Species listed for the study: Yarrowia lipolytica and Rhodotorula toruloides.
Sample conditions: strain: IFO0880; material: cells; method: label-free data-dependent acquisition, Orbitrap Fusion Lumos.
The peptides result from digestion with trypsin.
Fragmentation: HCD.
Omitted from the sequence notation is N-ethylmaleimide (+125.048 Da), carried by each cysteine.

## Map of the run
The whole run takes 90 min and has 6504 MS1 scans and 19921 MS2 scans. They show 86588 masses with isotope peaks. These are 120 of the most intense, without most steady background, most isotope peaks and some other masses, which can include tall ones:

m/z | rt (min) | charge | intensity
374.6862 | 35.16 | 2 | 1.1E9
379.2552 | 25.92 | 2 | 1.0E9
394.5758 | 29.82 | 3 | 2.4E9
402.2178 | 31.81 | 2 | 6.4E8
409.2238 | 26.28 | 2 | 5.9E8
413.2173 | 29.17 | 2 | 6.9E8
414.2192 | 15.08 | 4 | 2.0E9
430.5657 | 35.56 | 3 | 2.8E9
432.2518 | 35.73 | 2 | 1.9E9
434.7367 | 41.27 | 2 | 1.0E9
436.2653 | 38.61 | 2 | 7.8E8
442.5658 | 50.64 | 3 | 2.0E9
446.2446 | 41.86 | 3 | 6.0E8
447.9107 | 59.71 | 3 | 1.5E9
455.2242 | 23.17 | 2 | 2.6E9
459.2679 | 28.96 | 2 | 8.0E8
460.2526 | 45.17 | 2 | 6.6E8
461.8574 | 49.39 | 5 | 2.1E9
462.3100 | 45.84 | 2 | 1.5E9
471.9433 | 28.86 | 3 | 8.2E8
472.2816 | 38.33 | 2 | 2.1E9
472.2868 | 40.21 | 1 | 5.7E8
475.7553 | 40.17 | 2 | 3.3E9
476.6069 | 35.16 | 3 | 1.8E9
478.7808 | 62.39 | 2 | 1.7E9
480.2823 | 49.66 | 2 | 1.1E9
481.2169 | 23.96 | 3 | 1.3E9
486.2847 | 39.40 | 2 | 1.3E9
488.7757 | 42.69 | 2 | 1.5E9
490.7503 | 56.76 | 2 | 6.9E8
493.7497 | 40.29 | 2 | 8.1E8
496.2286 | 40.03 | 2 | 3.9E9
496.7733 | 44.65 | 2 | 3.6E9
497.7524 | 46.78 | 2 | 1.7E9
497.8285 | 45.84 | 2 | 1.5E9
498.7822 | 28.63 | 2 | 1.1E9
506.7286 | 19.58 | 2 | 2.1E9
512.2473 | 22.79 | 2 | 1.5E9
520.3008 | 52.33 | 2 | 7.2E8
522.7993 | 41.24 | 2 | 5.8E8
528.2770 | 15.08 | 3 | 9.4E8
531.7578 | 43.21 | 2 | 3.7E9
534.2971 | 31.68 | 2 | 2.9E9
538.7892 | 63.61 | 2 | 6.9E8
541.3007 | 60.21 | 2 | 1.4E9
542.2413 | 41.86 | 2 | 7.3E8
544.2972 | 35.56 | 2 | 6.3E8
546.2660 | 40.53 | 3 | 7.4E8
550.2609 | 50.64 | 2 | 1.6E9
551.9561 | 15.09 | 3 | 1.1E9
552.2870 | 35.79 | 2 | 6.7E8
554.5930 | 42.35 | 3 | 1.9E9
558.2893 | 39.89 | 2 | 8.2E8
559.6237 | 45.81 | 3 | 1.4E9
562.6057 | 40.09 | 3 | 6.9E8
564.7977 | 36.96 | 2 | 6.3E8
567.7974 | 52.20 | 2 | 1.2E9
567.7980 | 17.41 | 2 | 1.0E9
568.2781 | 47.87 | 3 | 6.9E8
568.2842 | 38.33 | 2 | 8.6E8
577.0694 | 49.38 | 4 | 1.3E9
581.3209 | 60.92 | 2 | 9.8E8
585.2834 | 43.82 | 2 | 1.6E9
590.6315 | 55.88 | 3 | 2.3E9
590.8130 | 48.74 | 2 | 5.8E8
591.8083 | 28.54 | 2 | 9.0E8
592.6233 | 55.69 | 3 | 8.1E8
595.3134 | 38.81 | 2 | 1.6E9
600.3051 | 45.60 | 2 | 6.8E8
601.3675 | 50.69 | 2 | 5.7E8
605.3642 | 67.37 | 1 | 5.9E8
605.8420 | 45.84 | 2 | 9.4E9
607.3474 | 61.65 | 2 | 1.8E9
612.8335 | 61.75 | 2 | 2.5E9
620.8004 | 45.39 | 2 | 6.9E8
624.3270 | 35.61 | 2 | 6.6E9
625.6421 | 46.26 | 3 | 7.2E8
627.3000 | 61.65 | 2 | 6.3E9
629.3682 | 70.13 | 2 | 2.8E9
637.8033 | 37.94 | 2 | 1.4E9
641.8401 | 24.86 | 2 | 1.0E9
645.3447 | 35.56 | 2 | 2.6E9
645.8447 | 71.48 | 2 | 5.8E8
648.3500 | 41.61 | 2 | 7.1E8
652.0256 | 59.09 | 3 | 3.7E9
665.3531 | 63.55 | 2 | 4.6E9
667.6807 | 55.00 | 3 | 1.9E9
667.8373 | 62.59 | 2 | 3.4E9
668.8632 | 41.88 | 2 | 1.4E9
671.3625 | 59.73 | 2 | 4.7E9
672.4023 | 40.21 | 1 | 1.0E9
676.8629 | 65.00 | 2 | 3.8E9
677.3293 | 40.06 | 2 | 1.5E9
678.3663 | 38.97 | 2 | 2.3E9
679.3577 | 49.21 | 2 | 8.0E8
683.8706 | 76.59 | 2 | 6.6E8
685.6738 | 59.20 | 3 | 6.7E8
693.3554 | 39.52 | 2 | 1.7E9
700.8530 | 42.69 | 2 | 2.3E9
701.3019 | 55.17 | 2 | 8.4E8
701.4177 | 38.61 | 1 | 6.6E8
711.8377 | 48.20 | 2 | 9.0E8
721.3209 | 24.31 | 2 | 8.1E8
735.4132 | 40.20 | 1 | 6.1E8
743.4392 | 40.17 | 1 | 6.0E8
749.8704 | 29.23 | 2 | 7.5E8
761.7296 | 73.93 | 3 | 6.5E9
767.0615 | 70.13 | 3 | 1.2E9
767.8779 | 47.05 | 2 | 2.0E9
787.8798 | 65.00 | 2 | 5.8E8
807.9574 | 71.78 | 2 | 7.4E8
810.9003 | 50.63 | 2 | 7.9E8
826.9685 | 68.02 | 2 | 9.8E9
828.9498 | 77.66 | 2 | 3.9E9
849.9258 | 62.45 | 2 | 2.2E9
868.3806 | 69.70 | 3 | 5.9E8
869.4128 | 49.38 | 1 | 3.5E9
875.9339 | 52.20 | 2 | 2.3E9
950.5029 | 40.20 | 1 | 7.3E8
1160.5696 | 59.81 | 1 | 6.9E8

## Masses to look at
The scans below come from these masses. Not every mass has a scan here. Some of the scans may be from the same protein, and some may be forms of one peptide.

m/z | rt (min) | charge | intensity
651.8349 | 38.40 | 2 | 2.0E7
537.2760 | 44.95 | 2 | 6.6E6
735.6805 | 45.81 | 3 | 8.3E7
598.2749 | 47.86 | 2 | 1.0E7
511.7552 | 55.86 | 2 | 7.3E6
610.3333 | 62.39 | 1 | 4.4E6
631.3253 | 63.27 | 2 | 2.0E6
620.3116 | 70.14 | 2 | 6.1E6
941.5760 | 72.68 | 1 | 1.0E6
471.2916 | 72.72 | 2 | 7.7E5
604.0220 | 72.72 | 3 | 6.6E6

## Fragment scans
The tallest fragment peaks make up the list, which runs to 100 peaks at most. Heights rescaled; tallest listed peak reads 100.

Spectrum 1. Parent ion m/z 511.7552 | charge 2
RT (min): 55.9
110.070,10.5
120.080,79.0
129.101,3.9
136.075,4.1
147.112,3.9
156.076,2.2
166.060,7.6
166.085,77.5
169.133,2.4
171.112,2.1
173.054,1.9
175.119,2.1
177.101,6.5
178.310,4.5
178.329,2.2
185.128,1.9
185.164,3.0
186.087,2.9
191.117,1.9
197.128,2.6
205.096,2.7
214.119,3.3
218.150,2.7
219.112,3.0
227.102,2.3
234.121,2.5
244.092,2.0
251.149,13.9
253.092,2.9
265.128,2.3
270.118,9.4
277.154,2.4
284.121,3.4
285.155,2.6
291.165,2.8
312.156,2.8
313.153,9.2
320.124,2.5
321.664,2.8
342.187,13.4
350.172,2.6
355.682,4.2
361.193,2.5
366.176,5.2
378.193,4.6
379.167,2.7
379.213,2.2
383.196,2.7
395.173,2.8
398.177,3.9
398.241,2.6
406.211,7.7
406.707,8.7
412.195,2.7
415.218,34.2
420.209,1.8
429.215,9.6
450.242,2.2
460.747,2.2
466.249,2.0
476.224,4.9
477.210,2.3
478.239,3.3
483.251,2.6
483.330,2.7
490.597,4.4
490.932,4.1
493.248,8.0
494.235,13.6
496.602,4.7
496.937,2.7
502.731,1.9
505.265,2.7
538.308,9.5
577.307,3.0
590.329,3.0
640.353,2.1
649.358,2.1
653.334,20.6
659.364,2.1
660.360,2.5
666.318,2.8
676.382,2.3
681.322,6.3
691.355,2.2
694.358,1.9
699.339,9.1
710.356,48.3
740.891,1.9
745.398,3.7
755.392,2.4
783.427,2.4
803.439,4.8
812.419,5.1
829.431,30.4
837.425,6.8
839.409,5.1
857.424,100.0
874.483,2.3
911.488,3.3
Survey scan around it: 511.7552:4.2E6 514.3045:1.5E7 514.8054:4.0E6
Sequence: GQRPVN[Deamidated]GFF
Certainty: confident, 99%
Other contenders: none
Annotated peaks:
| m/z | ion |
|---|---|
| 120.080 | imm(F) |
| 166.085 | y1 |
| 169.133 | internal PV-CO |
| 173.054 | internal N[Deamidated]G |
| 177.101 | internal GF-CO |
| 186.087 | b2 |
| 197.128 | internal PV |
| 205.096 | internal GF |
| 312.156 | internal PVN[Deamidated] |
| 313.153 | y2 |
| 320.124 | internal N[Deamidated]GF |
| 342.187 | b3 |
| 355.682 | b7²⁺ |
| 420.209 | b8-H2O²⁺ |
| 429.215 | b8²⁺ |
| 538.308 | b5 |
| 653.334 | b6 |
| 681.322 | y6 |
| 710.356 | b7 |
| 829.431 | a8 |
| 837.425 | y7 |
| 839.409 | b8-H2O |
| 857.424 | b8 |

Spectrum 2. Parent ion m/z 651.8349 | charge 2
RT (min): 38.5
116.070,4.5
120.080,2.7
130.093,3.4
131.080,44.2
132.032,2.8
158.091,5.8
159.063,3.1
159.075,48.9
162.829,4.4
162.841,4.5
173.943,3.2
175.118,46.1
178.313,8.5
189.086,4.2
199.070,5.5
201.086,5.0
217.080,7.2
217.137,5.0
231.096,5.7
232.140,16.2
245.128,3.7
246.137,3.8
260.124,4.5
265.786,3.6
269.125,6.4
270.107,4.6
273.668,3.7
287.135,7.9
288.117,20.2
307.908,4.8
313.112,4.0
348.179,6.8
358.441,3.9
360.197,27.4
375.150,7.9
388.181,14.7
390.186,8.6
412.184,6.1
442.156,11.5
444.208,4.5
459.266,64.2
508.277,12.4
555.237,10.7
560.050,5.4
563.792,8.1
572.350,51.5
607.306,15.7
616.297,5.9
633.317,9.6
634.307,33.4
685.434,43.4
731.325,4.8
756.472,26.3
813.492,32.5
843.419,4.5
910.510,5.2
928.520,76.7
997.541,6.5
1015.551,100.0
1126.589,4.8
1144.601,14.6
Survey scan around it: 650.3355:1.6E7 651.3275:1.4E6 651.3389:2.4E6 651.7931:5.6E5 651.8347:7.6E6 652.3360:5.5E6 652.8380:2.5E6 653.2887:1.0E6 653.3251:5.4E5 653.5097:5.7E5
Sequence: SAESN[Deamidated]GALIVQGR
Certainty: confident, 99%
Other contenders: none
Annotated peaks:
| m/z | ion |
|---|---|
| 131.080 | a2 |
| 158.091 | y1-NH3 |
| 159.075 | b2 |
| 175.118 | y1 |
| 189.086 | internal ES-CO |
| 199.070 | internal ES-H2O |
| 201.086 | internal AE |
| 217.080 | internal ES |
| 232.140 | y2 |
| 260.124 | a3 |
| 270.107 | b3-H2O |
| 288.117 | b3 |
| 360.197 | y3 |
| 375.150 | b4 |
| 459.266 | y4 |
| 508.277 | y10²⁺ |
| 563.792 | y11-H2O²⁺ |
| 572.350 | y5 |
| 685.434 | y6 |
| 731.325 | b8 |
| 756.472 | y7 |
| 813.492 | y8 |
| 928.520 | y9 |
| 997.541 | y10-H2O |
| 1015.551 | y10 |
| 1126.589 | y11-H2O |
| 1144.601 | y11 |

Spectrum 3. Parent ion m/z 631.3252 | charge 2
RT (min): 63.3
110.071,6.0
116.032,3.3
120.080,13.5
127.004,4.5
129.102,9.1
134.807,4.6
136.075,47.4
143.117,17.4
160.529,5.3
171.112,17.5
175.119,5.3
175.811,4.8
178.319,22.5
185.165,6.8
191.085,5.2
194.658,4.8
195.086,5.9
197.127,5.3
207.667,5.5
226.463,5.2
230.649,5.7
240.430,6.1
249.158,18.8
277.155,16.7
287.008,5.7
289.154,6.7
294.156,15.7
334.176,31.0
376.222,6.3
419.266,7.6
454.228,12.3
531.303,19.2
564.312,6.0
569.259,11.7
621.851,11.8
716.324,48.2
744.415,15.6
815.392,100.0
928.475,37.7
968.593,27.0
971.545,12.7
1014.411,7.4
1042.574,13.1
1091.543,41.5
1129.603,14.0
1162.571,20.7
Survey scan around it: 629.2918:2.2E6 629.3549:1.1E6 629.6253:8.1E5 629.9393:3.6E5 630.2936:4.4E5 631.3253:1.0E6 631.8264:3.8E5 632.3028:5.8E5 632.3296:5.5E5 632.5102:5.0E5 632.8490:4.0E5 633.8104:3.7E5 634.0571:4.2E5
Sequence: VAYIVFDSYGK
Certainty: confident, 99%
Other contenders: none
Annotated peaks:
| m/z | ion |
|---|---|
| 120.080 | imm(F) |
| 129.102 | y1-H2O |
| 136.075 | imm(Y) |
| 143.117 | a2 |
| 171.112 | b2 |
| 249.158 | internal YI-CO |
| 277.155 | internal YI |
| 334.176 | b3 |
| 376.222 | internal YIV |
| 454.228 | y4 |
| 569.259 | y5 |
| 716.324 | y6 |
| 815.392 | y7 |
| 928.475 | y8 |
| 1091.543 | y9 |
| 1162.571 | y10 |

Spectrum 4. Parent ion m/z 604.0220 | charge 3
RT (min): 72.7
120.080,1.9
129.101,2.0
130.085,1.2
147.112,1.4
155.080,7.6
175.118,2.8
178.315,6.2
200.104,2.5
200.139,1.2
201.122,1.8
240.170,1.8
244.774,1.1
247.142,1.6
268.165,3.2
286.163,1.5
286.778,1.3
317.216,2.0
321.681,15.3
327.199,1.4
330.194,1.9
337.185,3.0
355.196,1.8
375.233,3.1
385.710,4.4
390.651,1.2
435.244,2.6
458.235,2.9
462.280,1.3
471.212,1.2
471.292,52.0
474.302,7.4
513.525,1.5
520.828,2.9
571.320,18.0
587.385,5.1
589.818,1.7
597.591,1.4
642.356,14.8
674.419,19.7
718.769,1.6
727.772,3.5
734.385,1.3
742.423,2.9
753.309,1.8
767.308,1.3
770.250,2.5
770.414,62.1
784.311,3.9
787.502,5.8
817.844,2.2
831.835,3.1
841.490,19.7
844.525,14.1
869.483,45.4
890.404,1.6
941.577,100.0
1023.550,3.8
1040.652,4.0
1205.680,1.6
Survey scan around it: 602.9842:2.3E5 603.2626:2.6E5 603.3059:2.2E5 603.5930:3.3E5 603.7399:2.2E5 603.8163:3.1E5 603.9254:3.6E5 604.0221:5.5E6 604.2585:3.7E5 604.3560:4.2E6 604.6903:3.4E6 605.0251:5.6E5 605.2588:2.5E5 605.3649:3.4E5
Sequence: RTAELAQVPGISIVSIR
Certainty: confident, 99%
Other contenders: none
Annotated peaks:
| m/z | ion |
|---|---|
| 155.080 | internal PG |
| 175.118 | y1 |
| 200.104 | internal AQ |
| 201.122 | internal IS |
| 268.165 | internal PGI |
| 286.163 | b5²⁺ |
| 321.681 | b6²⁺ |
| 355.196 | internal PGIS |
| 375.233 | y3 |
| 385.710 | b7²⁺ |
| 435.244 | b8²⁺ |
| 458.235 | b4 |
| 471.292 | y9²⁺ |
| 474.302 | y4 |
| 520.828 | y10²⁺ |
| 571.320 | b5 |
| 587.385 | y5 |
| 642.356 | b6 |
| 674.419 | y6 |
| 742.423 | a7 |
| 770.414 | b7 |
| 787.502 | y7 |
| 841.490 | a8 |
| 844.525 | y8 |
| 869.483 | b8 |
| 941.577 | y9 |
| 1023.550 | b10 |
| 1040.652 | y10 |

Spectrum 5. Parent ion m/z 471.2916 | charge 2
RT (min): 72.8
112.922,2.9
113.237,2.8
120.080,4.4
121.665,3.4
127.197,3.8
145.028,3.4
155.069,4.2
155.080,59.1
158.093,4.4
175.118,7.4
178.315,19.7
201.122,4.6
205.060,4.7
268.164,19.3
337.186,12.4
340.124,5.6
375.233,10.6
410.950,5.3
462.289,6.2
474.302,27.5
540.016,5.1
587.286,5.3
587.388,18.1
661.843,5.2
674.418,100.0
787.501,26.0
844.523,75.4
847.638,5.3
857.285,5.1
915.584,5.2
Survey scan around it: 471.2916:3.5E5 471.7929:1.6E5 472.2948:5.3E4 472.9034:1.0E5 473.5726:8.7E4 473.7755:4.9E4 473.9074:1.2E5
Against scan 4, this peptide measures about 868.48 Da lighter. The two peak together, so the shorter may have broken off the longer in the ion source. Shared peaks include that scan's y1, y3, y4, y5, y6, y7 and y8. Moved by the same mass: scan 4's b10 to 155.080 (b2 here).
Sequence: PGISIVSIR
Certainty: confident, 99%
Other contenders: none
Annotated peaks:
| m/z | ion |
|---|---|
| 155.080 | b2 |
| 158.093 | y1-NH3 |
| 175.118 | y1 |
| 201.122 | internal IS |
| 268.164 | b3 |
| 337.186 | b4-H2O |
| 375.233 | y3 |
| 462.289 | precursor-H2O²⁺ |
| 474.302 | y4 |
| 587.388 | y5 |
| 674.418 | y6 |
| 787.501 | y7 |
| 844.523 | y8 |

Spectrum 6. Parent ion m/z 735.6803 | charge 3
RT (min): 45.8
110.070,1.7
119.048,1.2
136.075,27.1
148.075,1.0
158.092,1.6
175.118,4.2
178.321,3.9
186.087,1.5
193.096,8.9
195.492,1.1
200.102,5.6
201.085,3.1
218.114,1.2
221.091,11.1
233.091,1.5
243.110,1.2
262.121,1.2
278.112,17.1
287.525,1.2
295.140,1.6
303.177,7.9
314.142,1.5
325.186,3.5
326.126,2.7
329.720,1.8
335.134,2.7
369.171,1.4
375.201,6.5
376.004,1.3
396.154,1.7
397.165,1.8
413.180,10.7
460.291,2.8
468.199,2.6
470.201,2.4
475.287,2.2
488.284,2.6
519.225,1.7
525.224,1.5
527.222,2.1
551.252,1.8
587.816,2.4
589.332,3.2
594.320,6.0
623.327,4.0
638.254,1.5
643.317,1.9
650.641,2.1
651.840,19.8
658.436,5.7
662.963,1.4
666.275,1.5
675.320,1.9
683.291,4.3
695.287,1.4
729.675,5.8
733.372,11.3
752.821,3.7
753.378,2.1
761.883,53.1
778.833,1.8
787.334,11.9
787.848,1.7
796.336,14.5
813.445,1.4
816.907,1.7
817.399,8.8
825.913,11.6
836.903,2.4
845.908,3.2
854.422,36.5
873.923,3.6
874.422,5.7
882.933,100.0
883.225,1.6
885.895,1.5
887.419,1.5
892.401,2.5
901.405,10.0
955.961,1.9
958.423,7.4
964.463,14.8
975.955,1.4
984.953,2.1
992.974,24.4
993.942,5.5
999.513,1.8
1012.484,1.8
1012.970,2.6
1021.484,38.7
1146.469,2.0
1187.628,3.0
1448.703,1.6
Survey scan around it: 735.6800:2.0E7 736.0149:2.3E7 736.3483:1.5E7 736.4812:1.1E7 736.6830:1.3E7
Sequence: YGGYGGQGYGASAGEGDTLLRR
Certainty: confident, 99%
Other contenders: none
Annotated peaks:
| m/z | ion |
|---|---|
| 136.075 | imm(Y) |
| 158.092 | y1-NH3 |
| 175.118 | y1 |
| 186.087 | internal GQ |
| 193.096 | a2 |
| 221.091 | b2 |
| 278.112 | b3 |
| 329.720 | y5²⁺ |
| 335.134 | internal GGYG |
| 587.816 | y11²⁺ |
| 623.327 | y12²⁺ |
| 651.840 | y13²⁺ |
| 658.436 | y5 |
| 729.675 | precursor-H2O³⁺ |
| 733.372 | y14²⁺ |
| 753.378 | y15-NH3²⁺ |
| 761.883 | y15²⁺ |
| 813.445 | y7-NH3 |
| 816.907 | y16-H2O²⁺ |
| 817.399 | y16-NH3²⁺ |
| 825.913 | y16²⁺ |
| 845.908 | y17-NH3²⁺ |
| 854.422 | y17²⁺ |
| 873.923 | y18-H2O²⁺ |
| 874.422 | y18-NH3²⁺ |
| 882.933 | y18²⁺ |
| 955.961 | y19-NH3²⁺ |
| 964.463 | y19²⁺ |
| 992.974 | y20²⁺ |
| 999.513 | y9-NH3 |
| 1012.484 | y21-H2O²⁺ |
| 1012.970 | y21-NH3²⁺ |
| 1021.484 | y21²⁺ |
| 1448.703 | y14-NH3 |

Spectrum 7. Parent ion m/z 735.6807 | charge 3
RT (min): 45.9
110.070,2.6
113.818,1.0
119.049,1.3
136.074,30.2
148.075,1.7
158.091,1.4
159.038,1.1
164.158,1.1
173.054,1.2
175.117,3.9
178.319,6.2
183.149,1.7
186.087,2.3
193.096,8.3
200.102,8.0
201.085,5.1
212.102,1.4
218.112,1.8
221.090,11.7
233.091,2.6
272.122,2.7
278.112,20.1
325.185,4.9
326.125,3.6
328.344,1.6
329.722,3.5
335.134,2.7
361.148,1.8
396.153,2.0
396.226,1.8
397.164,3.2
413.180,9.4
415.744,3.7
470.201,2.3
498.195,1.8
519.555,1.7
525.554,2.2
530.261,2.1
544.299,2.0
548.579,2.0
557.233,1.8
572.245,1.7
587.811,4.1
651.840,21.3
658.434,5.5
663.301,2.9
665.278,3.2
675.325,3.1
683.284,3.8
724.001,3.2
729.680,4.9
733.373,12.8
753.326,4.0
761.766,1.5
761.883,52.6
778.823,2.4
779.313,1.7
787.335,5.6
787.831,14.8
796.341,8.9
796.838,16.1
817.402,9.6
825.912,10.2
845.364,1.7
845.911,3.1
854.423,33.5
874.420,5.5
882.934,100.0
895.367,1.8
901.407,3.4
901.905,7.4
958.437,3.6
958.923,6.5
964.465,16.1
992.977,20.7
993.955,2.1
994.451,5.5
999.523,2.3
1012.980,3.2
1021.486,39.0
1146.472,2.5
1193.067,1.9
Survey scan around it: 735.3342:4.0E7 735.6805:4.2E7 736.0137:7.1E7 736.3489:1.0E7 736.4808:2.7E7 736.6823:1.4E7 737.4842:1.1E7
The same precursor as scan 6 and at about the same time. The peaks in common include that scan's y14²⁺, y15²⁺, y16²⁺, y17²⁺, y18²⁺, y19²⁺, y20²⁺ and y21²⁺.
Sequence: YGGYGGQGYGASAGEGDTLLRR
Certainty: confident, 99%
Other contenders: none
Annotated peaks:
| m/z | ion |
|---|---|
| 136.074 | imm(Y) |
| 158.091 | y1-NH3 |
| 173.054 | internal GD |
| 175.117 | y1 |
| 186.087 | internal GQ |
| 193.096 | a2 |
| 221.090 | b2 |
| 278.112 | b3 |
| 329.722 | y5²⁺ |
| 335.134 | internal GGYG |
| 415.744 | y7²⁺ |
| 470.201 | a5 |
| 498.195 | b5 |
| 544.299 | y10²⁺ |
| 587.811 | y11²⁺ |
| 651.840 | y13²⁺ |
| 658.434 | y5 |
| 683.284 | b7 |
| 729.680 | precursor-H2O³⁺ |
| 733.373 | y14²⁺ |
| 761.883 | y15²⁺ |
| 817.402 | y16-NH3²⁺ |
| 825.912 | y16²⁺ |
| 845.911 | y17-NH3²⁺ |
| 854.423 | y17²⁺ |
| 874.420 | y18-NH3²⁺ |
| 882.934 | y18²⁺ |
| 964.465 | y19²⁺ |
| 992.977 | y20²⁺ |
| 999.523 | y9-NH3 |
| 1012.980 | y21-NH3²⁺ |
| 1021.486 | y21²⁺ |

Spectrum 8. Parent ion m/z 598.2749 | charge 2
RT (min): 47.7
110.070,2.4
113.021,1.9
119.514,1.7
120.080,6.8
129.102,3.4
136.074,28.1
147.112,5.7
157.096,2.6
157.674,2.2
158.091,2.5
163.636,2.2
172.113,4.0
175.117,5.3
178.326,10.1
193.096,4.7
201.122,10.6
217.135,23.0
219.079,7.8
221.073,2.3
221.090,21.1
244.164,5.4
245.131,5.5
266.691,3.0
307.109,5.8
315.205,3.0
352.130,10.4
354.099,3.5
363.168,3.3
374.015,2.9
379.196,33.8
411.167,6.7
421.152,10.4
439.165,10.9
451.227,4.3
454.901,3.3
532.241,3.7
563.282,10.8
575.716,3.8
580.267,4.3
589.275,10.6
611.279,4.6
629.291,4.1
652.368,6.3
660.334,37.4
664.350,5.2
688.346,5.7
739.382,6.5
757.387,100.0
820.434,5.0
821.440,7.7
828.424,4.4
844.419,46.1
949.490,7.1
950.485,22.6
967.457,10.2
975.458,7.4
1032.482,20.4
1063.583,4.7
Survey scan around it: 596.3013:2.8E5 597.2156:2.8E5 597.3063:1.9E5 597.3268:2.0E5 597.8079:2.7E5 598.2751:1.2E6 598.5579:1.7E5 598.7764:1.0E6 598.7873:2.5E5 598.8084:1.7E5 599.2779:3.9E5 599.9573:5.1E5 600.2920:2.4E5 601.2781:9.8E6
Sequence: YGMSPPPGFDK
Certainty: confident, 99%
Other contenders: none
Annotated peaks:
| m/z | ion |
|---|---|
| 120.080 | imm(F) |
| 129.102 | y1-H2O |
| 136.074 | imm(Y) |
| 147.112 | y1 |
| 193.096 | a2 |
| 219.079 | internal MS |
| 221.090 | b2 |
| 352.130 | b3 |
| 379.196 | y7²⁺ |
| 411.167 | a4 |
| 421.152 | b4-H2O |
| 439.165 | b4 |
| 563.282 | y5 |
| 589.275 | precursor-H2O²⁺ |
| 611.279 | internal PPPGFD |
| 660.334 | y6 |
| 739.382 | y7-H2O |
| 757.387 | y7 |
| 844.419 | y8 |
| 975.458 | y9 |
| 1032.482 | y10 |

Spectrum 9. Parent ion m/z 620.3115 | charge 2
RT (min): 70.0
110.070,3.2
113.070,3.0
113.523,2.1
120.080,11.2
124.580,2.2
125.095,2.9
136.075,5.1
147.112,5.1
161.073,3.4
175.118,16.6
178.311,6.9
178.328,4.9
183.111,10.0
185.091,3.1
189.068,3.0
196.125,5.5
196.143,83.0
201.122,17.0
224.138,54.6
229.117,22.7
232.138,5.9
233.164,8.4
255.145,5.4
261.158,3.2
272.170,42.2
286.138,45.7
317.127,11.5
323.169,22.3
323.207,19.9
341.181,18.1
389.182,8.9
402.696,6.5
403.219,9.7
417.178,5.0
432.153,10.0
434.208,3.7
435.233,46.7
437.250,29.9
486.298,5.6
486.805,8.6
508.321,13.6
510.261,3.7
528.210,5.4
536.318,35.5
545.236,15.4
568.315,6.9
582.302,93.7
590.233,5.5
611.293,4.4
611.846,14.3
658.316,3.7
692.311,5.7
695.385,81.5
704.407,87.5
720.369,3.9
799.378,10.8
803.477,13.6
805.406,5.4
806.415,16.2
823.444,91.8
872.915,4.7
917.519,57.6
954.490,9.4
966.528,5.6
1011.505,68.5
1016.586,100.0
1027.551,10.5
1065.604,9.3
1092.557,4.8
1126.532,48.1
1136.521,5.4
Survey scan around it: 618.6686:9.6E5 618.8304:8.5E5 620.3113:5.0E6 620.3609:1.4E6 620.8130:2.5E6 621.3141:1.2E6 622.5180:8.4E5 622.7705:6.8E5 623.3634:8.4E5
Sequence: LDGMQIFYPR
Certainty: confident, 99%
Other contenders: none
Annotated peaks:
| m/z | ion |
|---|---|
| 120.080 | imm(F) |
| 136.075 | imm(Y) |
| 161.073 | internal GM-CO |
| 175.118 | y1 |
| 189.068 | internal GM |
| 201.122 | a2 |
| 229.117 | b2 |
| 233.164 | internal IF-CO |
| 255.145 | y2-NH3 |
| 261.158 | internal IF |
| 272.170 | y2 |
| 286.138 | b3 |
| 317.127 | internal GMQ |
| 389.182 | a4 |
| 417.178 | b4 |
| 432.153 | internal DGMQ |
| 435.233 | y3 |
| 528.210 | b5-NH3 |
| 545.236 | b5 |
| 582.302 | y4 |
| 658.316 | b6 |
| 695.385 | y5 |
| 806.415 | y6-NH3 |
| 823.444 | y6 |
| 954.490 | y7 |
| 1011.505 | y8 |
| 1126.532 | y9 |

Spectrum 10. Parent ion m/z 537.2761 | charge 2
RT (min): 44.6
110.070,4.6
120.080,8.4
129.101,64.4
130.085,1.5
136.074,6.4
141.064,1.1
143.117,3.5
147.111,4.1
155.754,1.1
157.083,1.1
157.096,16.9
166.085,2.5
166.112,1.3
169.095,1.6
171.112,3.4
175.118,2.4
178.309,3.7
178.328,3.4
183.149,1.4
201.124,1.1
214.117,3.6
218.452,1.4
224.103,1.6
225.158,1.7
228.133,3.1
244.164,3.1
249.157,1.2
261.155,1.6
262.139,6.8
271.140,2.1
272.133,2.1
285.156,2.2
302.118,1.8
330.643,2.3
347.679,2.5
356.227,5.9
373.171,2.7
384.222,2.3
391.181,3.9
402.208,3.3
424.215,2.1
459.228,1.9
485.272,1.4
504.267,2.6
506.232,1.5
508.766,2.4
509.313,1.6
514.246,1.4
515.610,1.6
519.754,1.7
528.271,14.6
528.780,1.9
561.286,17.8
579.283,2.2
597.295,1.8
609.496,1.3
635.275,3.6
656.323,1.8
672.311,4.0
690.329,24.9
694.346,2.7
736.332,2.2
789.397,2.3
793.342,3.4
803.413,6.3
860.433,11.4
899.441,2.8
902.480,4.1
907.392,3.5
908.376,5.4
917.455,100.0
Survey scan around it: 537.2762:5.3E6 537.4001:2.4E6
Sequence: GVGGLEGLEDK
Certainty: confident, 99%
Other contenders: none
Annotated peaks:
| m/z | ion |
|---|---|
| 129.101 | a2 |
| 130.085 | y1-NH3 |
| 143.117 | internal GL-CO |
| 147.111 | y1 |
| 157.096 | b2 |
| 171.112 | internal GL |
| 214.117 | b3 |
| 228.133 | internal GGL |
| 262.139 | y2 |
| 271.140 | b4 |
| 356.227 | a5 |
| 373.171 | y3-H2O |
| 384.222 | b5 |
| 391.181 | y3 |
| 402.208 | y7²⁺ |
| 459.228 | y9²⁺ |
| 504.267 | y4 |
| 508.766 | y10²⁺ |
| 528.271 | precursor-H2O²⁺ |
| 561.286 | y5 |
| 672.311 | y6-H2O |
| 690.329 | y6 |
| 803.413 | y7 |
| 860.433 | y8 |
| 899.441 | y9-H2O |
| 917.455 | y9 |

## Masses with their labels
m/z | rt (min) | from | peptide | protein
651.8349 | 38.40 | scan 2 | SAESN[Deamidated]GALIVQGR | Capsular associated protein (A0A0K3CCT8)
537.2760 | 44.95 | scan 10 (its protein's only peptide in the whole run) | GVGGLEGLEDK | Uncharacterized protein (A0A511KTE5) (rests on one peptide)
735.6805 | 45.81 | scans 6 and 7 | YGGYGGQGYGASAGEGDTLLRR | Capsular associated protein (A0A0K3CCT8)
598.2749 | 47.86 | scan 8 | YGMSPPPGFDK | Capsular associated protein (A0A0K3CCT8)
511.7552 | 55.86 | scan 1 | GQRPVN[Deamidated]GFF | Phosphoacetylglucosamine mutase (A0A2T0AD76)
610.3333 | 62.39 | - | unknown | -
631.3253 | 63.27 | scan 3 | VAYIVFDSYGK | Phosphoacetylglucosamine mutase (A0A2T0AD76)
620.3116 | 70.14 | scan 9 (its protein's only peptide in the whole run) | LDGMQIFYPR | Golgi-body localization protein domain-domain containing protein (A0A0K3CTQ6) (rests on one peptide)
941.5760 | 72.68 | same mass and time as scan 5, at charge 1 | PGISIVSIR | Capsular associated protein (A0A0K3CCT8)
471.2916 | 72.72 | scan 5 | PGISIVSIR | Capsular associated protein (A0A0K3CCT8)
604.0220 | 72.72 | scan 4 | RTAELAQVPGISIVSIR | Capsular associated protein (A0A0K3CCT8)

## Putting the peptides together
- Scans 1 and 3: 2 peptides of Phosphoacetylglucosamine mutase (AAT19DRAFT_12965, A0A2T0AD76). These scans cover residues 528-547 of its 547 residues.
- Scans 2, 4, 5, 6, 7 and 8: 5 peptides of Capsular associated protein (FGENESH: predicted gene_6.352, A0A0K3CCT8). These scans cover residues 68-89, 197-207, 245-261 and 375-387 of its 755 residues.